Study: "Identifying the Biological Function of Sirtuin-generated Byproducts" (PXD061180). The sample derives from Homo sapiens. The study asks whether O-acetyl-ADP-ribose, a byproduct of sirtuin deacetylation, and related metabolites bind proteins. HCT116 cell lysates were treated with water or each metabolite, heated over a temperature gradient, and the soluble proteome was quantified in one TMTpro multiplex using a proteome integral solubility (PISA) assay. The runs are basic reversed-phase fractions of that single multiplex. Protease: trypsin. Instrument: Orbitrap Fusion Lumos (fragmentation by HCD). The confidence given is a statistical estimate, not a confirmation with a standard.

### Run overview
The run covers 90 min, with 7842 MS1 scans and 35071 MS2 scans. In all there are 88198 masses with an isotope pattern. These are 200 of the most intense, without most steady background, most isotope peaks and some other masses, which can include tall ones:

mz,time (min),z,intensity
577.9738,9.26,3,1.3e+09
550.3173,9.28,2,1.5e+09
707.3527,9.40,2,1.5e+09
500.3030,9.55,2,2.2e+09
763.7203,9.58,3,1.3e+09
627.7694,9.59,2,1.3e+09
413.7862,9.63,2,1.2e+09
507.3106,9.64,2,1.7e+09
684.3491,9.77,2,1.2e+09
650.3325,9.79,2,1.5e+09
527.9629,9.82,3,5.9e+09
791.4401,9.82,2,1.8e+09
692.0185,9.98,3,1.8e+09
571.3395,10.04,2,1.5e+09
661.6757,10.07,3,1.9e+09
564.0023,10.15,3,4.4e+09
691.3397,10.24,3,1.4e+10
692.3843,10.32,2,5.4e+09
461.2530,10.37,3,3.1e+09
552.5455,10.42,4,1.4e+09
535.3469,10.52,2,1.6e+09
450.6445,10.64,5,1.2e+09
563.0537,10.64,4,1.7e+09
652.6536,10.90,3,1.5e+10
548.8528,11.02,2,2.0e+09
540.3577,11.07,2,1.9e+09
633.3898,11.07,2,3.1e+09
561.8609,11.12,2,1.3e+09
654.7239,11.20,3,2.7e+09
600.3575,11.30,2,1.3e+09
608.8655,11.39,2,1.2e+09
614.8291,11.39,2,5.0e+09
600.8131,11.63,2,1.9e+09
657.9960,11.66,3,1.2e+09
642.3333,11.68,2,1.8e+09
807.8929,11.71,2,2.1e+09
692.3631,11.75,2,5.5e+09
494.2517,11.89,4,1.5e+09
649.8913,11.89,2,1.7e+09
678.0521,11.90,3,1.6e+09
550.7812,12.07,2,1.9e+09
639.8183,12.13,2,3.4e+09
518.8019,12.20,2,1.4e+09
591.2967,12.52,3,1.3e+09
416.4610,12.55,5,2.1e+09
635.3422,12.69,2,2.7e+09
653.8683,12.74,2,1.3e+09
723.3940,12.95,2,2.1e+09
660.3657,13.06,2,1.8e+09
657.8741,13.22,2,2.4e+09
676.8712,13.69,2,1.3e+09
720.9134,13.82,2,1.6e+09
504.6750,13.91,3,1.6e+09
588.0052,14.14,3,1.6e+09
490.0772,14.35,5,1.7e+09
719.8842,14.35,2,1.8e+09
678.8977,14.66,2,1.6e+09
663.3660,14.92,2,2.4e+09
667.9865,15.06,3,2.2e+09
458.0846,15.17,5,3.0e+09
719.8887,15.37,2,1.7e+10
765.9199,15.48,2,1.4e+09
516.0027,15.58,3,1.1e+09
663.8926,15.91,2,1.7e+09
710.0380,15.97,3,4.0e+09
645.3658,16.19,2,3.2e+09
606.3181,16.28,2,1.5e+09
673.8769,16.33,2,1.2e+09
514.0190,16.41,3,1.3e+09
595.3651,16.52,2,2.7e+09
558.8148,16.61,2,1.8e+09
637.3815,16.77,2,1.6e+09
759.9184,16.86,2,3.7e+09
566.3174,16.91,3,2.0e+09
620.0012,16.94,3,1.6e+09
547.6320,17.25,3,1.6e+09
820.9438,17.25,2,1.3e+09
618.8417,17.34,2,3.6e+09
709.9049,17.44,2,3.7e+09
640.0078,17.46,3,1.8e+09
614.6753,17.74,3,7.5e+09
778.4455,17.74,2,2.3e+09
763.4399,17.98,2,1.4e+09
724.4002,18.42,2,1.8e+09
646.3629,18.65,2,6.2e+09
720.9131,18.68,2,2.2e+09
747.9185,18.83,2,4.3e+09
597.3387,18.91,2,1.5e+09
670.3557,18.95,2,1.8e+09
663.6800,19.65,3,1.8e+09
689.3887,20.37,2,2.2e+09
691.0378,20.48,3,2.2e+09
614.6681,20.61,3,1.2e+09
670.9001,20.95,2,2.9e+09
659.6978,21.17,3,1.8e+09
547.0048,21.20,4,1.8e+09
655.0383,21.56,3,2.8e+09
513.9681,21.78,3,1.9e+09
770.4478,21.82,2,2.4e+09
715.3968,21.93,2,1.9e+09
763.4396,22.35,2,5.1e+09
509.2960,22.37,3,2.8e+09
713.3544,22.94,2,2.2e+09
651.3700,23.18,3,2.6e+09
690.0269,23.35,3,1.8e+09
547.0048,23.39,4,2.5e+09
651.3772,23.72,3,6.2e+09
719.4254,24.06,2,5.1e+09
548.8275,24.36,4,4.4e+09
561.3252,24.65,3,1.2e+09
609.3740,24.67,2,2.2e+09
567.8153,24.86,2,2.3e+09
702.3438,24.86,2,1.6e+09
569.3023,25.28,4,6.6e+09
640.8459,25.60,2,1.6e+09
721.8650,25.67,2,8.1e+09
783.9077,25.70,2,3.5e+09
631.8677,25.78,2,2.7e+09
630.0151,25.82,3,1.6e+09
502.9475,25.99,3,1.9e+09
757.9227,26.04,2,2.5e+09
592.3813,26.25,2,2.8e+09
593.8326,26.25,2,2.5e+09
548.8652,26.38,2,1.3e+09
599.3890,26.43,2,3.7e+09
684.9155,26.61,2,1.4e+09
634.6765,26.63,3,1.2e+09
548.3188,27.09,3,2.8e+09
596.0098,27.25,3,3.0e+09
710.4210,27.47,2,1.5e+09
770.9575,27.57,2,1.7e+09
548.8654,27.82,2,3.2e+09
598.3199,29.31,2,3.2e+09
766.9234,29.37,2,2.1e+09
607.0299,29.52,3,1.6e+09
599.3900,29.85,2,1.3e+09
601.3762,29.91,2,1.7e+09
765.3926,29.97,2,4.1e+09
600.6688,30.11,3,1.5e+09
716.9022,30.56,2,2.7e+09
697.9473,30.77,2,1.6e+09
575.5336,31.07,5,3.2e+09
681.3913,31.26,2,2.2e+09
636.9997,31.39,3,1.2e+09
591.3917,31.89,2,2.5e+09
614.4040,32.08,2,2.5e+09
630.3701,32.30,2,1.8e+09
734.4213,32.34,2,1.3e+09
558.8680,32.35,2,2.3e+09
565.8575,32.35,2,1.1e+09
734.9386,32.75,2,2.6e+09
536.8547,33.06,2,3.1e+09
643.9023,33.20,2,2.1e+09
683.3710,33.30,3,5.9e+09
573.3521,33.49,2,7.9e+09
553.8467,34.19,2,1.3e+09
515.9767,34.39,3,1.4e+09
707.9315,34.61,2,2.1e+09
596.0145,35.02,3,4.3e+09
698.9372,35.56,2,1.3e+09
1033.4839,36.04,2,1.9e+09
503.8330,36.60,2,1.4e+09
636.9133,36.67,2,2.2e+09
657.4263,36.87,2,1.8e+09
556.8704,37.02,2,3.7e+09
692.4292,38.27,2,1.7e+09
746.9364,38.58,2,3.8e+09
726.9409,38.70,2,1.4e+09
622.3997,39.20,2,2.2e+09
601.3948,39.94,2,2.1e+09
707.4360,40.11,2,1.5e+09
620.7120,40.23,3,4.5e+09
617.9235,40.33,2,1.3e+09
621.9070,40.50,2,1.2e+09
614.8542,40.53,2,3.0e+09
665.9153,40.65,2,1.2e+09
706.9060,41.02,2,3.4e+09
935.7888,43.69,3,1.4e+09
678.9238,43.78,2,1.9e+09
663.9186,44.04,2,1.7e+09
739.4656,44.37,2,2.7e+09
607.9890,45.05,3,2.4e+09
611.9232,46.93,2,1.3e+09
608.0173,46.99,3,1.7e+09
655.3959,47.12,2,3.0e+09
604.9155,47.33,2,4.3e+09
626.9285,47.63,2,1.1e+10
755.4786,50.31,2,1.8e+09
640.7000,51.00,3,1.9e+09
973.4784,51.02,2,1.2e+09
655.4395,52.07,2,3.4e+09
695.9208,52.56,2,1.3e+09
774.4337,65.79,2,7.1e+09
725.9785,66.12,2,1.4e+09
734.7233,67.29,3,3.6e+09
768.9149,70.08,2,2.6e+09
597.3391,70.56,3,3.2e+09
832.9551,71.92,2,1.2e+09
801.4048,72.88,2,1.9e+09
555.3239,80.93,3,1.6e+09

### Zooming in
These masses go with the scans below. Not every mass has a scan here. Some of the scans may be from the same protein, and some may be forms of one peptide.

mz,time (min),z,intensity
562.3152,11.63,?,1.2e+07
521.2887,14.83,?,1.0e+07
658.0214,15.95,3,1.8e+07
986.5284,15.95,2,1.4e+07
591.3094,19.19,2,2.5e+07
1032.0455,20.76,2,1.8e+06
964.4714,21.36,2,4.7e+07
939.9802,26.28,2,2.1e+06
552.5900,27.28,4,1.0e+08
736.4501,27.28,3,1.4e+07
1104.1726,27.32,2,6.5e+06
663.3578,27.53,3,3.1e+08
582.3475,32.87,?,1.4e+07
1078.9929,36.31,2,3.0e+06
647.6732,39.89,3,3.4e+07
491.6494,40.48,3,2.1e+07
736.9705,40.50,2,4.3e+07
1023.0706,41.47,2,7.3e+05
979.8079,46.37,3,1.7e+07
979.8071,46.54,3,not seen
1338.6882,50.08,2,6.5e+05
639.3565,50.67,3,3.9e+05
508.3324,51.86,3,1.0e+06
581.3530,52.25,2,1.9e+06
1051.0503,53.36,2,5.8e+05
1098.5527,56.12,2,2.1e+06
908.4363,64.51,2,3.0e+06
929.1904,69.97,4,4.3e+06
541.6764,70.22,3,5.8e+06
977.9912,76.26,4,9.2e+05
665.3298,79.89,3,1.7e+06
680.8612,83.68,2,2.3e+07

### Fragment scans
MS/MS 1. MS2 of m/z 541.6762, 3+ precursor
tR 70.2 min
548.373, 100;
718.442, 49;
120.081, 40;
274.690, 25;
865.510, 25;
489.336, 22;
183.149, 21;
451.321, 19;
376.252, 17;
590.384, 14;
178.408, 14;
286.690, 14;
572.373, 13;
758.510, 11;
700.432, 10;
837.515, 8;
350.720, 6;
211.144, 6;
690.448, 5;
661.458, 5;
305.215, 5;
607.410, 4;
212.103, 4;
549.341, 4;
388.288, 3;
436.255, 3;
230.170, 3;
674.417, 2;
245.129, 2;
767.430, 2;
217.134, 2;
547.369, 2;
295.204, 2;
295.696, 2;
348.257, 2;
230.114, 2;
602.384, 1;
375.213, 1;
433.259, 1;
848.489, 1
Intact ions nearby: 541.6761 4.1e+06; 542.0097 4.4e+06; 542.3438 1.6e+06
Interpreted peaks: 451.321 is y_1, 548.373 is y_2, 274.690 is y_2^2+, 661.458 is y_3, 758.510 is y_4, 376.252 is b_1, 489.336 is b_2, 590.384 is b_3, 718.442 is b_4, 865.510 is b_5, 572.373 is b_3-18, 700.432 is b_4-18, 848.489 is b_5-17, 348.257 is a_1, 690.448 is a_4, 837.515 is a_5, 183.149 is int(PL-28), 211.144 is int(PL), 212.103 is int(TQ-18), 217.134 is int(FP-28), 230.114 is int(TQ), 245.129 is int(FP), 120.081 is F immonium, 305.215 is intact tag
Peptide call: [TMTpro]-ALTQFPLPK[TMTpro] (confident)
Source protein: ATP-dependent RNA helicase DHX30 (DHX30, Q7L2E3)

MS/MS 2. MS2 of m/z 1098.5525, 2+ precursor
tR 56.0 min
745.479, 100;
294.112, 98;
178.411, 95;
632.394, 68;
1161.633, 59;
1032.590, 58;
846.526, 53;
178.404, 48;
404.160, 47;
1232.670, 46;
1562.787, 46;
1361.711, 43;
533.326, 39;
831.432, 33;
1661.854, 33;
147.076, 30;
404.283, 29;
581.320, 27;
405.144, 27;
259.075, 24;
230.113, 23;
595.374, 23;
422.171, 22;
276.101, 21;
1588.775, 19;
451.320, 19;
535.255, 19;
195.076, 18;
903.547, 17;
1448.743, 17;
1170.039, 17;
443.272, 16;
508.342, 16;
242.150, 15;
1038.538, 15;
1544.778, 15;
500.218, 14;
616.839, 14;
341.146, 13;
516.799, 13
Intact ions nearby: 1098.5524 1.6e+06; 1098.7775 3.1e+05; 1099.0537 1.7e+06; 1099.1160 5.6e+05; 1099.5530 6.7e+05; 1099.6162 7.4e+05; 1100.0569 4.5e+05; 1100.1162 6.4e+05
Interpreted peaks: 147.076 is y_1, 294.112 is y_2, 422.171 is y_3, 535.255 is y_4, 404.283 is b_1, 533.326 is b_2, 632.394 is b_3, 745.479 is b_4, 846.526 is b_5, 903.547 is b_6, 1032.590 is b_7, 1161.633 is b_8, 1232.670 is b_9, 1361.711 is b_10, 1448.743 is b_11, 1562.787 is b_12, 1661.854 is b_13, 230.113 is y_2-64, 276.101 is y_2-18, 404.160 is y_3-18, 405.144 is y_3-17, 1544.778 is b_12-18, 242.150 is int(LQ)
Peptide call: [TMTpro]-VEVITGEEAESNVLQM[Oxidation]Q (confident)
Source protein: Ran-binding protein 3 (RANBP3, Q9H6Z4)

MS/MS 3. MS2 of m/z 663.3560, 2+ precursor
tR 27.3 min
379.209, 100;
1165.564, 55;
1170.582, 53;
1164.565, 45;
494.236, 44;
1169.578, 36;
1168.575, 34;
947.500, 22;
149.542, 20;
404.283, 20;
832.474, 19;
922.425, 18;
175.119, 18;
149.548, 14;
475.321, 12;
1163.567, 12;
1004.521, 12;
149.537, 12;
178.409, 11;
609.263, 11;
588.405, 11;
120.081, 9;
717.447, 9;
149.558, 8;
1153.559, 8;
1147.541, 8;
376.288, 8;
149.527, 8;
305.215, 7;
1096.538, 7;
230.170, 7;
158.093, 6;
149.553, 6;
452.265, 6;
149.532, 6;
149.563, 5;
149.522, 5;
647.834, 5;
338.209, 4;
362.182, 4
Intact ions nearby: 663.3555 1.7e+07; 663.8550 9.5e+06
Interpreted peaks: 175.119 is y_1, 379.209 is y_3, 494.236 is y_4, 609.263 is y_5, 922.425 is y_8, 404.283 is b_1, 475.321 is b_2, 588.405 is b_3, 717.447 is b_4, 832.474 is b_5, 947.500 is b_6, 1004.521 is b_7, 158.093 is y_1-17, 362.182 is y_3-17, 376.288 is a_1, 120.081 is F immonium, 305.215 is intact tag
Peptide call: [TMTpro]-VALEDDGFR (confident)
Source protein: Protein CUSTOS (CUSTOS, Q96C57)

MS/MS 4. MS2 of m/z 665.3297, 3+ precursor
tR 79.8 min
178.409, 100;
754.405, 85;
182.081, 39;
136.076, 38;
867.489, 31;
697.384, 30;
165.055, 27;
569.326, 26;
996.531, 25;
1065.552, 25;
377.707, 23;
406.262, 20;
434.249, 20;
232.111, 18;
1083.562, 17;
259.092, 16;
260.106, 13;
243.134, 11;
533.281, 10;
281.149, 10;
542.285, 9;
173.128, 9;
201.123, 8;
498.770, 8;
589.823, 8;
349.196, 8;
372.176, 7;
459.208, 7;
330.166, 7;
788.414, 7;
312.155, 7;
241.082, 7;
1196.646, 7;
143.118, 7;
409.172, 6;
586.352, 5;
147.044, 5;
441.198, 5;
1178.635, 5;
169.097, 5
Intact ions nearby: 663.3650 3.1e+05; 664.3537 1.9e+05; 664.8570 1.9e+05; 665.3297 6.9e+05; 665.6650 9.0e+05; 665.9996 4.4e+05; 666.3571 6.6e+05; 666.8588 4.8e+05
Interpreted peaks: 182.081 is y_1, 281.149 is y_2, 406.262 is b_1, 569.326 is b_2, 697.384 is b_3, 754.405 is b_4, 867.489 is b_5, 996.531 is b_6, 1083.562 is b_7, 1196.646 is b_8, 1065.552 is b_7-18, 1178.635 is b_8-18, 173.128 is int(SL-28), 201.123 is int(SL), 232.111 is int(VC[Carbamidomethyl]-28), 241.082 is int(EE-18), 243.134 is int(LE), 259.092 is int(EE), 260.106 is int(VC[Carbamidomethyl]), 312.155 is int(LES-18), 330.166 is int(LES), 372.176 is int(LEE), 459.208 is int(ESLE), 136.076 is Y immonium
Peptide call: [TMTpro]-TYQGLESLEEVC[Carbamidomethyl]VY (confident)
Source protein: Cysteine and histidine-rich domain-containing protein 1 (CHORDC1, Q9UHD1)

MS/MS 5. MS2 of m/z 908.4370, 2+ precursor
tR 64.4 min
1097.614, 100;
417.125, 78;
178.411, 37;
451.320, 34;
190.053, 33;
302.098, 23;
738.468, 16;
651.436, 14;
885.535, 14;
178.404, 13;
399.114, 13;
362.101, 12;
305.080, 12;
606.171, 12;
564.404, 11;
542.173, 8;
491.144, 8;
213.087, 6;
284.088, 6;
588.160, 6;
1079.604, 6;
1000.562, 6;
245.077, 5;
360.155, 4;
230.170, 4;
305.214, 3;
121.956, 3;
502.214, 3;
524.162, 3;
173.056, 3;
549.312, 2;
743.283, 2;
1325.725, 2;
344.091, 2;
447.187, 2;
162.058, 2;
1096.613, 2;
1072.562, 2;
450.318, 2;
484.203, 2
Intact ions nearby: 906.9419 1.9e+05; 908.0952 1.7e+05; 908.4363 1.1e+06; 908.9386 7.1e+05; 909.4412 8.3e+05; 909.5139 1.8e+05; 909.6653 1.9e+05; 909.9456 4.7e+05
Interpreted peaks: 451.320 is y_1, 564.404 is y_2, 651.436 is y_3, 738.468 is y_4, 885.535 is y_5, 1000.562 is y_6, 1097.614 is y_7, 549.312 is y_7^2+, 1325.725 is y_9, 190.053 is b_1, 305.080 is b_2, 362.101 is b_3, 491.144 is b_4, 606.171 is b_5, 1079.604 is y_7-18, 344.091 is b_3-18, 542.173 is b_5-64, 588.160 is b_5-18, 162.058 is a_1, 173.056 is int(DG), 213.087 is int(PD), 245.077 is int(ED), 284.088 is int(DGE-18), 302.098 is int(DGE), 360.155 is int(PDF), 417.125 is int(DGED), 447.187 is int(PDFS), 305.214 is intact tag
Peptide call: [Acetyl]-M[Oxidation]DGEDIPDFSSLK[TMTpro] (confident)
Source protein: Nuclear distribution protein nudE-like 1 (NDEL1, Q9GZM8)

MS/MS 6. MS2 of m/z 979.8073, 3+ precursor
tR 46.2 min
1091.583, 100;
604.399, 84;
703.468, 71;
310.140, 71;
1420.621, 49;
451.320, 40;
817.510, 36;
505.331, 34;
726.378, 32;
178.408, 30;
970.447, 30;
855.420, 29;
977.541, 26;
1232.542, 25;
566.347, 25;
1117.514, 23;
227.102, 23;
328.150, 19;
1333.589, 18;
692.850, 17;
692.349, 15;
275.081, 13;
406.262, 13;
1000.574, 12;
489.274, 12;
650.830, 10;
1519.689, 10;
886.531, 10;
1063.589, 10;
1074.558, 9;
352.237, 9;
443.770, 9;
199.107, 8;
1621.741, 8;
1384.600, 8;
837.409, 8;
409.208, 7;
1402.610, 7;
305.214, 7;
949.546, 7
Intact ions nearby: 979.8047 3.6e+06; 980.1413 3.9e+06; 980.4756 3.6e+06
Interpreted peaks: 451.320 is y_1, 566.347 is y_2, 726.378 is y_3, 855.420 is y_4, 970.447 is y_5, 1117.514 is y_6, 1232.542 is y_7, 1333.589 is y_8, 1420.621 is y_9, 1519.689 is y_10, 406.262 is b_1, 505.331 is b_2, 604.399 is b_3, 703.468 is b_4, 817.510 is b_5, 977.541 is b_6, 1091.583 is b_7, 837.409 is y_4-18, 1402.610 is y_9-18, 1074.558 is b_7-17, 949.546 is a_6, 1063.589 is a_7, 199.107 is int(PE-28), 227.102 is int(PE), 275.081 is int(NC[Carbamidomethyl]), 310.140 is int(PET-18), 328.150 is int(PET), 305.214 is intact tag
Peptide call: [TMTpro]-TVVVNC[Carbamidomethyl]NPETVSTDFDEC[Carbamidomethyl]DK[TMTpro] (confident)
Source protein: Carbamoyl-phosphate synthase [ammonia], mitochondrial (CPS1, P31327)

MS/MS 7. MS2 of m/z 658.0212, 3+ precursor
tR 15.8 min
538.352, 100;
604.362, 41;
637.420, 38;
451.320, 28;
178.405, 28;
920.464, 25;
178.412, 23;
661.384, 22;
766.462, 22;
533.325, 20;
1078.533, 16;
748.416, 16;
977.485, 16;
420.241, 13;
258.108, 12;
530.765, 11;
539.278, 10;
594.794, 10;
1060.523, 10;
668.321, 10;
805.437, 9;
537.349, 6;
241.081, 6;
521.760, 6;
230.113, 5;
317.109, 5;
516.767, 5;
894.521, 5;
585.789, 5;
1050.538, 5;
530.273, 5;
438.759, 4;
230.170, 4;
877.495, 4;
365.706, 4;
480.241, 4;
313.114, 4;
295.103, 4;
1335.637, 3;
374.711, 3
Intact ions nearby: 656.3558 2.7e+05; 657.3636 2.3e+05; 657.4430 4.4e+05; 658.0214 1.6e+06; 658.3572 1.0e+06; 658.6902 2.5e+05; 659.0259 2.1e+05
Interpreted peaks: 451.320 is y_1, 538.352 is y_2, 637.420 is y_3, 766.462 is y_4, 894.521 is y_5, 420.241 is b_1, 533.325 is b_2, 604.362 is b_3, 661.384 is b_4, 748.416 is b_5, 805.437 is b_6, 920.464 is b_7, 977.485 is b_8, 1078.533 is b_9, 1335.637 is b_11, 877.495 is y_5-17, 438.759 is y_5-18^2+, 1060.523 is b_9-18, 1050.538 is a_9, 230.113 is int(TQ), 258.108 is int(QE), 317.109 is int(GSGD)
Peptide call: [TMTpro]-DIAGSGDGTQEVSK[TMTpro] (confident)
Source protein: SAFB-like transcription modulator (SLTM, Q9NWH9)

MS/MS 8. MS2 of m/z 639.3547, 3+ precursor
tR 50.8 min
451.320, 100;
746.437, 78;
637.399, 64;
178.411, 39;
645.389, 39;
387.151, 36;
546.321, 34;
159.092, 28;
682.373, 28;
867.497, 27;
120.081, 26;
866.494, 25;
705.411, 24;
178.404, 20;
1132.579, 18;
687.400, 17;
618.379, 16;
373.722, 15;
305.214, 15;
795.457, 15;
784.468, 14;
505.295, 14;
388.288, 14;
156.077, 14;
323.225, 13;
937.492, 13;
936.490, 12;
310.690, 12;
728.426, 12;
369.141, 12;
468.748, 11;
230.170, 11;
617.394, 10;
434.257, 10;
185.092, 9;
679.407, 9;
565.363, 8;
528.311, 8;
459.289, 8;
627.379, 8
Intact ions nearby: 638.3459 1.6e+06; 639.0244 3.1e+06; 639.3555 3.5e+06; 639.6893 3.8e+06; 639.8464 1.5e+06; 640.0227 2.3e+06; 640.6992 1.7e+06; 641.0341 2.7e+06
Interpreted peaks: 451.320 is y_1, 637.399 is y_2, 784.468 is y_3, 459.289 is b_2, 546.321 is b_3, 645.389 is b_4, 746.437 is b_5, 1132.579 is b_9, 310.690 is y_2-17^2+, 528.311 is b_3-18, 627.379 is b_4-18, 728.426 is b_5-18, 617.394 is a_4, 185.092 is int(PS), 387.151 is int(PSSD), 120.081 is F immonium, 159.092 is W immonium, 305.214 is intact tag
Peptide call: [TMTpro]-PGSVTPSSDFWK[TMTpro] (confident)
Source protein: Single Ig IL-1-related receptor (SIGIRR, Q6IA17)

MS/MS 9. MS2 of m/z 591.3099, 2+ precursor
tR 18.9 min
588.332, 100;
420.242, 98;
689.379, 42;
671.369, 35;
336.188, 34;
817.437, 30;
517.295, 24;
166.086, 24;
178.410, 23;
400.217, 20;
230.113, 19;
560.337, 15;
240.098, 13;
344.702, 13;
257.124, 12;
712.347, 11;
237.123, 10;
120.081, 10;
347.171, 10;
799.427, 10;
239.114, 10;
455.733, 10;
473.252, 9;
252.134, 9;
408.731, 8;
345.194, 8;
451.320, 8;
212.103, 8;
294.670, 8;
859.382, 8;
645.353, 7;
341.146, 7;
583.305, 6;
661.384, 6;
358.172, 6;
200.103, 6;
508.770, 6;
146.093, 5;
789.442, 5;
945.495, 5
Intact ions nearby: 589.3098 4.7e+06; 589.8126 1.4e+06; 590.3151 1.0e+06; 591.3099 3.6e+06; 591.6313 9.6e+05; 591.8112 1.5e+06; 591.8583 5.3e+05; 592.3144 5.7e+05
Interpreted peaks: 166.086 is y_1, 237.123 is y_2, 420.242 is b_1, 517.295 is b_2, 588.332 is b_3, 689.379 is b_4, 817.437 is b_5, 945.495 is b_6, 347.171 is y_3-18, 671.369 is b_4-18, 799.427 is b_5-18, 560.337 is a_3, 661.384 is a_4, 789.442 is a_5, 200.103 is int(QA), 212.103 is int(TQ-18), 230.113 is int(TQ), 257.124 is int(QQ), 358.172 is int(TQQ), 120.081 is F immonium
Peptide call: [TMTpro]-DPATQQAF (confident)
Source protein: Ran-binding protein 3 (RANBP3, Q9H6Z4)

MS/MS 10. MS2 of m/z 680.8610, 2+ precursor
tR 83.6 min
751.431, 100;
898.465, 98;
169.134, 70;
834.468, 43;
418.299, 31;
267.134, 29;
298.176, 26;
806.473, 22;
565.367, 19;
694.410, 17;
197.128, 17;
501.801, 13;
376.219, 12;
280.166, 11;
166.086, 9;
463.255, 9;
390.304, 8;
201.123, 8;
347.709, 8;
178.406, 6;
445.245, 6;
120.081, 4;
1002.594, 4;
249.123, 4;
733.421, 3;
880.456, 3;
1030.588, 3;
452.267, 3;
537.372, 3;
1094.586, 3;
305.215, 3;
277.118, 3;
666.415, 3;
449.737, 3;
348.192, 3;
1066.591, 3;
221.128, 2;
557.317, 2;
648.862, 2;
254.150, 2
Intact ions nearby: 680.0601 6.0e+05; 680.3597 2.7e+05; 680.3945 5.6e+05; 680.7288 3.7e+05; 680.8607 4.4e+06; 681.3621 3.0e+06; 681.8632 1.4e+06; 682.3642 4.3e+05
Interpreted peaks: 166.086 is y_1, 267.134 is y_2, 463.255 is y_4, 418.299 is b_1, 565.367 is b_2, 694.410 is b_3, 751.431 is b_4, 898.465 is b_5, 1094.586 is b_7, 249.123 is y_2-18, 348.192 is y_3-18, 445.245 is y_4-18, 733.421 is b_4-18, 834.468 is b_5-64, 880.456 is b_5-18, 1030.588 is b_7-64, 390.304 is a_1, 537.372 is a_2, 666.415 is a_3, 1066.591 is a_7, 648.862 is parent-64^2+, 169.134 is int(PV-28), 197.128 is int(PV), 201.123 is int(VT), 277.118 is int(FE), 280.166 is int(PVT-18), 298.176 is int(PVT), 120.081 is F immonium, 305.215 is intact tag
Peptide call: [TMTpro]-IFEGM[Oxidation]PVTF (confident)
Source protein: Palladin (PALLD, Q8WX93)

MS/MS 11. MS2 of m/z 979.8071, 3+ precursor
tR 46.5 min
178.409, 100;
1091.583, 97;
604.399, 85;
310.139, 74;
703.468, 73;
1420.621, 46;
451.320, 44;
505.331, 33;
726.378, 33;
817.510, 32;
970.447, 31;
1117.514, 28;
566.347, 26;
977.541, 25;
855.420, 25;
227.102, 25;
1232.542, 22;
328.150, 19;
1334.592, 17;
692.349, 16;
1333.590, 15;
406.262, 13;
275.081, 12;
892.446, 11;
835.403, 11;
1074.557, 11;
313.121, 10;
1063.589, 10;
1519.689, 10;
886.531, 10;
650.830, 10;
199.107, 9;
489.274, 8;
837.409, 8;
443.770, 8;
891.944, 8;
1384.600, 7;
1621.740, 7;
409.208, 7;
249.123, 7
Same precursor as scan 6 and at about the same time. The peaks in common include that scan's y_3, y_4, y_5, y_6, y_7, y_8, y_9 and y_10.
Interpreted peaks: 451.320 is y_1, 566.347 is y_2, 726.378 is y_3, 855.420 is y_4, 970.447 is y_5, 1117.514 is y_6, 1232.542 is y_7, 1333.590 is y_8, 1420.621 is y_9, 1519.689 is y_10, 406.262 is b_1, 505.331 is b_2, 604.399 is b_3, 703.468 is b_4, 817.510 is b_5, 977.541 is b_6, 1091.583 is b_7, 837.409 is y_4-18, 1074.557 is b_7-17, 1063.589 is a_7, 199.107 is int(PE-28), 227.102 is int(PE), 275.081 is int(NC[Carbamidomethyl]), 310.139 is int(PET-18), 328.150 is int(PET), 1334.592 is y_8 isotope
Peptide call: [TMTpro]-TVVVNC[Carbamidomethyl]NPETVSTDFDEC[Carbamidomethyl]DK[TMTpro] (confident)
Source protein: Carbamoyl-phosphate synthase [ammonia], mitochondrial (CPS1, P31327)

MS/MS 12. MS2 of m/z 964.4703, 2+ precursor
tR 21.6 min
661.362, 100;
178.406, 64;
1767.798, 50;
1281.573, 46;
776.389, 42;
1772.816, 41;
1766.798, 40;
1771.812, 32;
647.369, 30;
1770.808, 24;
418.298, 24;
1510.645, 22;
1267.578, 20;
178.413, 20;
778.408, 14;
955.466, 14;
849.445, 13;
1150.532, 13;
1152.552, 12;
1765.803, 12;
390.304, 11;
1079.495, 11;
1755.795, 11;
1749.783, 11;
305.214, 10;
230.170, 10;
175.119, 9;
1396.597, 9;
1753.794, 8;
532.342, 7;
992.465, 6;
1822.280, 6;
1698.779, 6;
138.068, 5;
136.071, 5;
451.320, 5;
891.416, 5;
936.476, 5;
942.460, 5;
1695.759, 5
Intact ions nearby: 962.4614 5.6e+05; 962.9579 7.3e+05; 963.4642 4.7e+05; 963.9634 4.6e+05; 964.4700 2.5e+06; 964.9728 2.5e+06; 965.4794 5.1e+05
Interpreted peaks: 175.119 is y_1, 661.362 is y_6, 776.389 is y_7, 891.416 is y_8, 992.465 is y_9, 1079.495 is y_10, 1150.532 is y_11, 1281.573 is y_12, 1396.597 is y_13, 1510.645 is y_14, 418.298 is b_1, 532.342 is b_2, 647.369 is b_3, 778.408 is b_4, 849.445 is b_5, 936.476 is b_6, 1152.552 is b_8, 1267.578 is b_9, 390.304 is a_1, 955.466 is parent-18^2+, 305.214 is intact tag
Peptide call: [TMTpro]-LNDMASTDDGTLQSR (confident)
Source protein: Ran-binding protein 3 (RANBP3, Q9H6Z4)

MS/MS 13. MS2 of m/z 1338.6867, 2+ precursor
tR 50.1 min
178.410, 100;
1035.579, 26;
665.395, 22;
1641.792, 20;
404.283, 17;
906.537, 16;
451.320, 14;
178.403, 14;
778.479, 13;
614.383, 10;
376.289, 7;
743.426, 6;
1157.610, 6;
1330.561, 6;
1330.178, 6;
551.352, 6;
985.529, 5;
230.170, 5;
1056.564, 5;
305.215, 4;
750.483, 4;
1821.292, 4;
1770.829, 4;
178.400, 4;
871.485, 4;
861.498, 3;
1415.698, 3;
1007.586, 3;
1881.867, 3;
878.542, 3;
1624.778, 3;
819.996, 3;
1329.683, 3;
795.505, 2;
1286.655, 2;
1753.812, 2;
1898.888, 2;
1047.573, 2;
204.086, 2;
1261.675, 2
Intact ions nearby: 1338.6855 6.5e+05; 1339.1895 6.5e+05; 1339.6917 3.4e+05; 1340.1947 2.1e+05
Interpreted peaks: 451.320 is y_1, 614.383 is y_2, 743.426 is y_3, 871.485 is y_4, 985.529 is y_5, 1056.564 is y_6, 1157.610 is y_7, 1286.655 is y_8, 1415.698 is y_9, 1641.792 is y_11, 1770.829 is y_12, 1898.888 is y_13, 404.283 is b_1, 551.352 is b_2, 665.395 is b_3, 778.479 is b_4, 906.537 is b_5, 1035.579 is b_6, 1261.675 is b_8, 1624.778 is y_11-17, 1753.812 is y_12-17, 1881.867 is y_13-17, 376.289 is a_1, 750.483 is a_4, 878.542 is a_5, 1007.586 is a_6, 1329.683 is parent-18^2+, 1330.178 is parent-17^2+, 305.215 is intact tag
Peptide call: [TMTpro]-VFNIQEPEEETANQEYK[TMTpro] (confident)
Source protein: Palladin (PALLD, Q8WX93)

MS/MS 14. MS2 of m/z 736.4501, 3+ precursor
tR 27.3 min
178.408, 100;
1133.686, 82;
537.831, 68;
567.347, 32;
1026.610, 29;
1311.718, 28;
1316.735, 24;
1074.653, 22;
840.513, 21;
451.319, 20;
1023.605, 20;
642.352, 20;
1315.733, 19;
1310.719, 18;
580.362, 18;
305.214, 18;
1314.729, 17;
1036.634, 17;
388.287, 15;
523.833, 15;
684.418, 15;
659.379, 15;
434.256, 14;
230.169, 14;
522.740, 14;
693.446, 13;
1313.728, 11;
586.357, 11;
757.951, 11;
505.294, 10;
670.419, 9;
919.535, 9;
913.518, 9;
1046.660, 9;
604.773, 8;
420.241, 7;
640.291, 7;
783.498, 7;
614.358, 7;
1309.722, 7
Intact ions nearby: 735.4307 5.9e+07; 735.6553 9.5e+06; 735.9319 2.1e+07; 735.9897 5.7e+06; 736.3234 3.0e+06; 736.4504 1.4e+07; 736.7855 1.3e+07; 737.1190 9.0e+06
Interpreted peaks: 451.319 is y_1, 580.362 is y_2, 693.446 is y_3, 840.513 is y_4, 1036.634 is y_6, 1133.686 is y_7, 567.347 is y_7^2+, 783.498 is y_8^2+, 434.256 is b_1, 505.294 is b_2, 642.352 is b_3, 1074.653 is b_4, 537.831 is b_4^2+, 586.357 is b_5^2+, 684.418 is b_7^2+, 757.951 is b_8^2+, 614.358 is a_3, 1046.660 is a_4, 305.214 is intact tag
Peptide call: [TMTpro]-EAHK[TMTpro]PPVFIEK[TMTpro] (confident)
Source protein: Palladin (PALLD, Q8WX93)

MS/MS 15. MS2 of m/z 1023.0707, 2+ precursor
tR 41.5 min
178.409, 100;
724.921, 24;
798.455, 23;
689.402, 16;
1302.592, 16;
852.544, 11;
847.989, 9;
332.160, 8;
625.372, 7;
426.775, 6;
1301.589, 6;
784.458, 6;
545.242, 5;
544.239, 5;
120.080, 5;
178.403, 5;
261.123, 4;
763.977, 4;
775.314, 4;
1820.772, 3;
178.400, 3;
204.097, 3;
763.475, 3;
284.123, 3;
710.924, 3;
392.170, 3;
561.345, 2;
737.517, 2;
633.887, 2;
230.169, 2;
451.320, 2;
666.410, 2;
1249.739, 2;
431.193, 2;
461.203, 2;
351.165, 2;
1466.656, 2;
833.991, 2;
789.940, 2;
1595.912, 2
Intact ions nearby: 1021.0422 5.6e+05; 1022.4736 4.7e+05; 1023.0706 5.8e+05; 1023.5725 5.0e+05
Interpreted peaks: 204.097 is y_2, 351.165 is y_3, 737.517 is b_1, 852.544 is b_2, 1249.739 is b_6, 625.372 is b_6^2+, 689.402 is b_7^2+, 724.921 is b_8^2+, 1595.912 is b_9, 798.455 is b_9^2+, 847.989 is b_10^2+, 789.940 is b_9-17^2+, 284.123 is int(DPA), 120.080 is F immonium
Peptide call: [TMTpro]-K[TMTpro]DPATQQAFVFGQ (confident)
Source protein: Ran-binding protein 3 (RANBP3, Q9H6Z4)

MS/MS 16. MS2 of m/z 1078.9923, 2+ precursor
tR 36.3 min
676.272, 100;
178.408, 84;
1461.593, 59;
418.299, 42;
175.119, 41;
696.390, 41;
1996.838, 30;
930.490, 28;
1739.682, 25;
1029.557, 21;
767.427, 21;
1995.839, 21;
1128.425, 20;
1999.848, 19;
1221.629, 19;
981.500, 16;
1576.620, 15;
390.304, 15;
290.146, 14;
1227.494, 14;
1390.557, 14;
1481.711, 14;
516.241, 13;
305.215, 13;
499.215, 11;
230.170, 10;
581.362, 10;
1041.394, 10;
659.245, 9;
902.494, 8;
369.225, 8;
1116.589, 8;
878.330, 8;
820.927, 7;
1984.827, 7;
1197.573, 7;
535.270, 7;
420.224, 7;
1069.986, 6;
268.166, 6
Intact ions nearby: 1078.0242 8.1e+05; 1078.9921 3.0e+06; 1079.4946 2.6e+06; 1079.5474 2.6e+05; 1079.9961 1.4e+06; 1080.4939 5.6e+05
Interpreted peaks: 175.119 is y_1, 290.146 is y_2, 516.241 is y_4, 676.272 is y_5, 878.330 is y_7, 1041.394 is y_8, 1128.425 is y_9, 1227.494 is y_10, 1390.557 is y_11, 1461.593 is y_12, 1576.620 is y_13, 1739.682 is y_14, 418.299 is b_1, 581.362 is b_2, 696.390 is b_3, 767.427 is b_4, 930.490 is b_5, 1029.557 is b_6, 1116.589 is b_7, 1481.711 is b_10, 499.215 is y_4-17, 659.245 is y_5-17, 390.304 is a_1, 902.494 is a_5, 1069.986 is parent-18^2+, 305.215 is intact tag
Peptide call: [TMTpro]-LYDAYVSYSDC[Carbamidomethyl]PEDR (confident)
Source protein: Single Ig IL-1-related receptor (SIGIRR, Q6IA17)

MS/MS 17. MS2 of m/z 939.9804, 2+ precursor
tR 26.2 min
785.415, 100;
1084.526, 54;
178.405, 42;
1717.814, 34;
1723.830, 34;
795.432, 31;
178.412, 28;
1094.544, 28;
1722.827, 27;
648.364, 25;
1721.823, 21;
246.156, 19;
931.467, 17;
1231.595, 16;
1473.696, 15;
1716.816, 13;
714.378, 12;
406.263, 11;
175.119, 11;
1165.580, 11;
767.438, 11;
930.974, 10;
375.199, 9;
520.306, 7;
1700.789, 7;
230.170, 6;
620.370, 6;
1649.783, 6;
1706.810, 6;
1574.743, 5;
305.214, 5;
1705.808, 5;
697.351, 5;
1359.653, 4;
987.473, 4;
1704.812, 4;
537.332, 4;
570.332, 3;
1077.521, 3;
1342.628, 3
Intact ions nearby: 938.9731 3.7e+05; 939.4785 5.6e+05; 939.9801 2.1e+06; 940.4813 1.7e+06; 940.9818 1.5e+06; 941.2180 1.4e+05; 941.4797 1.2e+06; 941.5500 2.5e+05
Interpreted peaks: no ion series assigned
Peptide call: unassigned

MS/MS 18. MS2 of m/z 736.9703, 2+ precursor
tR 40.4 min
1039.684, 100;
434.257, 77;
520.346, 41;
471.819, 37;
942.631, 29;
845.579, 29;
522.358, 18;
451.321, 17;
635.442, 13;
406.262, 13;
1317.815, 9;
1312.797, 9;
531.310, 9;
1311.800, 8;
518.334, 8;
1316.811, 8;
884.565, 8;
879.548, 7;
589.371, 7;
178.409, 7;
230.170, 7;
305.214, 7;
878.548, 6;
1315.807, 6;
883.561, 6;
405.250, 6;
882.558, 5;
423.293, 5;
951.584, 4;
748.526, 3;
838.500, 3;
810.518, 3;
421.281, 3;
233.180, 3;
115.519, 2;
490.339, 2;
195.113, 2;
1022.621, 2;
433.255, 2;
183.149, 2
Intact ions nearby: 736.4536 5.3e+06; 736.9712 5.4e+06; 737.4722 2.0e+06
Interpreted peaks: 451.321 is y_1, 522.358 is y_2, 635.442 is y_3, 748.526 is y_4, 845.579 is y_5, 423.293 is y_5^2+, 942.631 is y_6, 471.819 is y_6^2+, 1039.684 is y_7, 520.346 is y_7^2+, 434.257 is b_1, 531.310 is b_2, 838.500 is b_5, 951.584 is b_6, 1022.621 is b_7, 406.262 is a_1, 195.113 is int(PP), 405.250 is int(PPPL), 421.281 is int(PPLL), 518.334 is int(PPPLL), 589.371 is int(PPPLLA), 305.214 is intact tag
Peptide call: [TMTpro]-EPPPLLAK[TMTpro] (confident)
Source protein: Palladin (PALLD, Q8WX93)

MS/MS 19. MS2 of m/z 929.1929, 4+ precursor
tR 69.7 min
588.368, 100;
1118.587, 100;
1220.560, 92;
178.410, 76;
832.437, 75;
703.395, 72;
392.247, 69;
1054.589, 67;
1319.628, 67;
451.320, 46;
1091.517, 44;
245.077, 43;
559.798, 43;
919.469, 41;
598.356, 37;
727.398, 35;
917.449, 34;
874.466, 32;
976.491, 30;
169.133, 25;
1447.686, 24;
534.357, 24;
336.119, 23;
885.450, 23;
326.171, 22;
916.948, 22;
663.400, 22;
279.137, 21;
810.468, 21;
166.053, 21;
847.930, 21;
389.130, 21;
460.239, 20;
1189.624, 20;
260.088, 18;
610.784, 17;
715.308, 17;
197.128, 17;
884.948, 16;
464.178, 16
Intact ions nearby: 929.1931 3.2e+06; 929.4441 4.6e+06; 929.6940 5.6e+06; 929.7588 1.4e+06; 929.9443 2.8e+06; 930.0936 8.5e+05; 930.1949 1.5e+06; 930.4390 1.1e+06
Interpreted peaks: 451.320 is y_1, 598.356 is y_2, 727.398 is y_3, 874.466 is y_4, 1118.587 is y_6, 559.798 is y_6^2+, 1189.624 is y_7, 916.948 is y_13^2+, 392.247 is b_1, 588.368 is b_3, 703.395 is b_4, 832.437 is b_5, 919.469 is b_6, 976.491 is b_7, 1091.517 is b_8, 1220.560 is b_9, 1319.628 is b_10, 1447.686 is b_11, 534.357 is y_2-64, 663.400 is y_3-64, 810.468 is y_4-64, 1054.589 is y_6-64, 884.948 is y_13-64^2+, 169.133 is int(PV-28), 197.128 is int(PV), 245.077 is int(DE), 260.088 is int(SGD), 326.171 is int(PVE), 336.119 is int(YGD), 389.130 is int(DESG), 464.178 is int(QYGD), 885.450 is y_13-64^2+ isotope, 917.449 is y_13^2+ isotope
Peptide call: [TMTpro]-SPVDESGDEVQYGDVPVENGM[Oxidation]APFFEM[Oxidation]K[TMTpro] (confident)
Source protein: Palladin (PALLD, Q8WX93)

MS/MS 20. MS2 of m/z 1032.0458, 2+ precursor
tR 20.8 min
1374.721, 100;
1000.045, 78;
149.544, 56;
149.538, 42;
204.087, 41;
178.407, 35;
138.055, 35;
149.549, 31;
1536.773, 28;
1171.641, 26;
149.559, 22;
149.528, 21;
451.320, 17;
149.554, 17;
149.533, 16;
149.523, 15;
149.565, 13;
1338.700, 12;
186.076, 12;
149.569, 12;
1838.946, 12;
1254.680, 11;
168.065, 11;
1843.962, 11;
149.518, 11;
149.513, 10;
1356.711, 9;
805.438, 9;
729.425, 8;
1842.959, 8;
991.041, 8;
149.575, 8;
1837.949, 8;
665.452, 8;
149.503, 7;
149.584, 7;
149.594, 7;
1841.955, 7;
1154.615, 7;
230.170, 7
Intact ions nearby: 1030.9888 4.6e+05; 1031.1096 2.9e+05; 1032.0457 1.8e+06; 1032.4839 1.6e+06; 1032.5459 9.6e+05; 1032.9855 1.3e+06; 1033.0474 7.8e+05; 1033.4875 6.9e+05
Interpreted peaks: 451.320 is y_1, 665.452 is y_3, 1171.641 is y_7, 805.438 is b_5, 1154.615 is y_7-17, 1000.045 is parent-64^2+
Peptide call: [TMTpro]-GLNSESM[Oxidation]TEETLK[TMTpro] (probable)
Source protein: Carbamoyl-phosphate synthase [ammonia], mitochondrial (CPS1, P31327)

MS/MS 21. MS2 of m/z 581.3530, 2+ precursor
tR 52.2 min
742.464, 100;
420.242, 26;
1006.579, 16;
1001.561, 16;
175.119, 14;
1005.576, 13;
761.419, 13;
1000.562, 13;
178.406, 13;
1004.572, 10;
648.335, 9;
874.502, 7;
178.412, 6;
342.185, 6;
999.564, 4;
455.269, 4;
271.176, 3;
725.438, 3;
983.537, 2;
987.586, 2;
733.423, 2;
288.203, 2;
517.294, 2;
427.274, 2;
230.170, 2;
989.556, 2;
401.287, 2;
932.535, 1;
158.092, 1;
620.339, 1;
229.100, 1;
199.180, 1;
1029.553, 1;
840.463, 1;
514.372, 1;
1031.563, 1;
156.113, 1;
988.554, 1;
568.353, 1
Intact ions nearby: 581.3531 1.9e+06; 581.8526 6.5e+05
Interpreted peaks: 175.119 is y_1, 288.203 is y_2, 401.287 is y_3, 514.372 is y_4, 742.464 is y_6, 420.242 is b_1, 517.294 is b_2, 648.335 is b_3, 761.419 is b_4, 874.502 is b_5, 987.586 is b_6, 158.092 is y_1-17, 271.176 is y_2-17, 725.438 is y_6-17, 620.339 is a_3, 733.423 is a_4, 229.100 is int(PM), 342.185 is int(PML), 455.269 is int(PMLI), 568.353 is int(PMLIL)
Peptide call: [TMTpro]-DPMLILR (confident)
Source protein: Single Ig IL-1-related receptor (SIGIRR, Q6IA17)

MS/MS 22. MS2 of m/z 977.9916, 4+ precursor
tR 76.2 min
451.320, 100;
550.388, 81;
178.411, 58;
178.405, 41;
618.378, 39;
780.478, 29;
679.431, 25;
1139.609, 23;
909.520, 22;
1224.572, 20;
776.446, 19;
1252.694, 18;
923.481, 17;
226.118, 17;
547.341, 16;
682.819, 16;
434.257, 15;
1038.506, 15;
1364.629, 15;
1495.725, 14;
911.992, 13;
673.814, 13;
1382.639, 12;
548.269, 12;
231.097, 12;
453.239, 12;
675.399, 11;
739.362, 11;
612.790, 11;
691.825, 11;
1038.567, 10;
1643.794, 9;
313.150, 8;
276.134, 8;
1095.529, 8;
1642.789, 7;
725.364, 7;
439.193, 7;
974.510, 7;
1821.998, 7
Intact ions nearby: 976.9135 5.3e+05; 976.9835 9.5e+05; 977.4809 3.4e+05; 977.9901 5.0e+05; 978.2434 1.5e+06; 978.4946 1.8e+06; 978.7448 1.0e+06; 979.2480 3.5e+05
Interpreted peaks: 451.320 is y_1, 550.388 is y_2, 679.431 is y_3, 780.478 is y_4, 909.520 is y_5, 1038.567 is y_6, 1139.609 is y_7, 1252.694 is y_8, 434.257 is b_1, 547.341 is b_2, 618.378 is b_3, 675.399 is b_4, 776.446 is b_5, 923.481 is b_6, 1038.506 is b_7, 1095.529 is b_8, 1224.572 is b_9, 1382.639 is b_11, 1495.725 is b_12, 1642.789 is b_13, 974.510 is b_7-64, 1364.629 is b_11-18, 226.118 is int(PQ), 231.097 is int(TE), 276.134 is int(FQ), 313.150 is int(SPQ), 1643.794 is b_13 isotope
Peptide call: [TMTpro]-ELAGTM[Oxidation]DGEGTLFQTESPQSGSILTEETEVK[TMTpro] (confident)
Source protein: Pre-B-cell leukemia transcription factor-interacting protein 1 (PBXIP1, Q96AQ6)

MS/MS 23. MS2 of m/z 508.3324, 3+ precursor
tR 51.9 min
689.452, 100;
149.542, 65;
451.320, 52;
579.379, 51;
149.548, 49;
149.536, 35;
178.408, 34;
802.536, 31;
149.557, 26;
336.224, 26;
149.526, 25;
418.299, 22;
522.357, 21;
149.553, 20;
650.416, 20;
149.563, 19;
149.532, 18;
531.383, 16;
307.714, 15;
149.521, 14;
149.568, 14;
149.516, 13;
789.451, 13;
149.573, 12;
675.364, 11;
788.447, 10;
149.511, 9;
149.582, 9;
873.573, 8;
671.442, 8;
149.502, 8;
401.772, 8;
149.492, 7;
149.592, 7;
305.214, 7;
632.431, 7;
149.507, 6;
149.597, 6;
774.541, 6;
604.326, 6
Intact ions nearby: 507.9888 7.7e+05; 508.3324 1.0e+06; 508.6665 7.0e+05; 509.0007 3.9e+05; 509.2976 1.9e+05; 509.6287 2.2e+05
Interpreted peaks: 451.320 is y_1, 522.357 is y_2, 579.379 is y_3, 650.416 is y_4, 418.299 is b_1, 531.383 is b_2, 632.431 is b_3, 689.452 is b_4, 802.536 is b_5, 873.573 is b_6, 671.442 is b_4-18, 774.541 is a_5, 305.214 is intact tag
Peptide call: [TMTpro]-LITGLAAGAK[TMTpro] (confident)
Source protein: Carbamoyl-phosphate synthase [ammonia], mitochondrial (CPS1, P31327)

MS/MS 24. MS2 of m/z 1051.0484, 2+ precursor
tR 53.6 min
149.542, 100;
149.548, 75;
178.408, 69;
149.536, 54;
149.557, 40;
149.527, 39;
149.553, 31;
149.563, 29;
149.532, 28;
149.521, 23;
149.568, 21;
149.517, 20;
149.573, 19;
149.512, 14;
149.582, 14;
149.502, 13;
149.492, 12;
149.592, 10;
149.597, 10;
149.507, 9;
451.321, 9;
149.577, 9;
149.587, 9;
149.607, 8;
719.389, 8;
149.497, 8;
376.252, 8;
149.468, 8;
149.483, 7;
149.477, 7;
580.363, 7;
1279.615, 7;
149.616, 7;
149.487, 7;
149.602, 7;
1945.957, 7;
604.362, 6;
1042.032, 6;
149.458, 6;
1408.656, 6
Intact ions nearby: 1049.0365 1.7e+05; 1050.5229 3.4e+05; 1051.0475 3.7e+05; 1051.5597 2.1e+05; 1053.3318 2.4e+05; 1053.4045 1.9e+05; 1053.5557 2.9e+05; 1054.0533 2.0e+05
Interpreted peaks: 451.321 is y_1, 580.363 is y_2, 376.252 is b_1, 604.362 is b_3, 719.389 is b_4, 1279.615 is b_9, 1408.656 is b_10
Peptide call: [TMTpro]-AIDDNMSLDEIEK[TMTpro] (probable)
Source protein: Carbamoyl-phosphate synthase [ammonia], mitochondrial (CPS1, P31327)

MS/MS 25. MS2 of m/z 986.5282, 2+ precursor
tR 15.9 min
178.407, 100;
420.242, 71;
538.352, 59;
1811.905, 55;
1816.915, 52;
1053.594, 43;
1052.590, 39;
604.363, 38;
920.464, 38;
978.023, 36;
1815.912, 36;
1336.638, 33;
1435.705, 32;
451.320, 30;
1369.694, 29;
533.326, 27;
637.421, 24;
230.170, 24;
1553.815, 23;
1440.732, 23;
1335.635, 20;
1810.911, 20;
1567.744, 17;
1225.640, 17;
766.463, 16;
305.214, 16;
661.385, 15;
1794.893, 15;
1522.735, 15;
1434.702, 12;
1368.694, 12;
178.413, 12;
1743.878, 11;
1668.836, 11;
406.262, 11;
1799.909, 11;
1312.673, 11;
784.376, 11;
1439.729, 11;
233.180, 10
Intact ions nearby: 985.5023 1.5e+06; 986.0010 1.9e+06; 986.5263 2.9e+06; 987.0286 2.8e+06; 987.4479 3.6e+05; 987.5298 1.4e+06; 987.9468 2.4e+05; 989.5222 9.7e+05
The same neutral mass as scan 7, in a different charge state and at about the same time. Recurring here: that scan's b_3, b_4, b_7, b_11, y_1, y_2, y_3 and y_4.
Interpreted peaks: 451.320 is y_1, 538.352 is y_2, 637.421 is y_3, 766.463 is y_4, 1052.590 is y_7, 1368.694 is y_11, 1439.729 is y_12, 420.242 is b_1, 533.326 is b_2, 604.363 is b_3, 661.385 is b_4, 920.464 is b_7, 1335.635 is b_11, 1434.702 is b_12, 978.023 is parent-17^2+, 305.214 is intact tag, 1053.594 is y_7 isotope, 1336.638 is b_11 isotope
Peptide call: [TMTpro]-DIAGSGDGTQEVSK[TMTpro] (confident)
Source protein: SAFB-like transcription modulator (SLTM, Q9NWH9)

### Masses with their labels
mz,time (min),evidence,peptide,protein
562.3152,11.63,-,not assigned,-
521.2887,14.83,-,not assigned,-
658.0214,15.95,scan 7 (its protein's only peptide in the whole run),[TMTpro]-DIAGSGDGTQEVSK[TMTpro],SLTM (rests on one peptide)
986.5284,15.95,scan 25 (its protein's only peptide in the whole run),[TMTpro]-DIAGSGDGTQEVSK[TMTpro],SLTM (rests on one peptide)
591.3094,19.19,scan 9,[TMTpro]-DPATQQAF,RANBP3
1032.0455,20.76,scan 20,[TMTpro]-GLNSESM[Oxidation]TEETLK[TMTpro],CPS1
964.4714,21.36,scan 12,[TMTpro]-LNDMASTDDGTLQSR,RANBP3
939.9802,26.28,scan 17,not assigned,-
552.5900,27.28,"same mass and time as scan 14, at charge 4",[TMTpro]-EAHK[TMTpro]PPVFIEK[TMTpro],PALLD
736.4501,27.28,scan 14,[TMTpro]-EAHK[TMTpro]PPVFIEK[TMTpro],PALLD
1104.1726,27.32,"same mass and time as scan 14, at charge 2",[TMTpro]-EAHK[TMTpro]PPVFIEK[TMTpro],PALLD
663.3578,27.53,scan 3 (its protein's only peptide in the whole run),[TMTpro]-VALEDDGFR,CUSTOS (rests on one peptide)
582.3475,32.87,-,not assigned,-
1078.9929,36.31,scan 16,[TMTpro]-LYDAYVSYSDC[Carbamidomethyl]PEDR,SIGIRR
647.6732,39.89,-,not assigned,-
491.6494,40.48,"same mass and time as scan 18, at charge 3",[TMTpro]-EPPPLLAK[TMTpro],PALLD
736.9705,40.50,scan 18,[TMTpro]-EPPPLLAK[TMTpro],PALLD
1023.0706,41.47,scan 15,[TMTpro]-K[TMTpro]DPATQQAFVFGQ,RANBP3
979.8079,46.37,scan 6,[TMTpro]-TVVVNC[Carbamidomethyl]NPETVSTDFDEC[Carbamidomethyl]DK[TMTpro],CPS1
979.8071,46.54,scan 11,[TMTpro]-TVVVNC[Carbamidomethyl]NPETVSTDFDEC[Carbamidomethyl]DK[TMTpro],CPS1
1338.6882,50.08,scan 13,[TMTpro]-VFNIQEPEEETANQEYK[TMTpro],PALLD
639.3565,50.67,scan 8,[TMTpro]-PGSVTPSSDFWK[TMTpro],SIGIRR
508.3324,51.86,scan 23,[TMTpro]-LITGLAAGAK[TMTpro],CPS1
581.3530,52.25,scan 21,[TMTpro]-DPMLILR,SIGIRR
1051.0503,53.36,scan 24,[TMTpro]-AIDDNMSLDEIEK[TMTpro],CPS1
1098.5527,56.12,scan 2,[TMTpro]-VEVITGEEAESNVLQM[Oxidation]Q,RANBP3
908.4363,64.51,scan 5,[Acetyl]-M[Oxidation]DGEDIPDFSSLK[TMTpro],NDEL1
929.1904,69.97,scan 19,[TMTpro]-SPVDESGDEVQYGDVPVENGM[Oxidation]APFFEM[Oxidation]K[TMTpro],PALLD
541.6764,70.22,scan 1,[TMTpro]-ALTQFPLPK[TMTpro],DHX30
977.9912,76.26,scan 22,[TMTpro]-ELAGTM[Oxidation]DGEGTLFQTESPQSGSILTEETEVK[TMTpro],PBXIP1
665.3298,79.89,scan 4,[TMTpro]-TYQGLESLEEVC[Carbamidomethyl]VY,CHORDC1
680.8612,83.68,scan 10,[TMTpro]-IFEGM[Oxidation]PVTF,PALLD

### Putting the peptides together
- Scans 2, 9, 12 and 15: 4 peptides of Ran-binding protein 3 (RANBP3, Q9H6Z4). These scans cover residues 252-264, 389-405 and 428-442 of its 567 residues.
- Scans 6, 11, 20, 23 and 24: 4 peptides of Carbamoyl-phosphate synthase [ammonia], mitochondrial (CPS1, P31327). These scans cover residues 298-307, 857-869, 893-905 and 1010-1029 of its 1500 residues.
- Scans 8, 16 and 21: 3 peptides of Single Ig IL-1-related receptor (SIGIRR, Q6IA17). These scans cover residues 164-178, 290-301 and 329-335 of its 410 residues.
- Scans 10, 13, 14, 18 and 19: 5 peptides of Palladin (PALLD, Q8WX93). These scans cover residues 645-652, 944-960, 979-1006, 1012-1020 and 1229-1239 of its 1383 residues.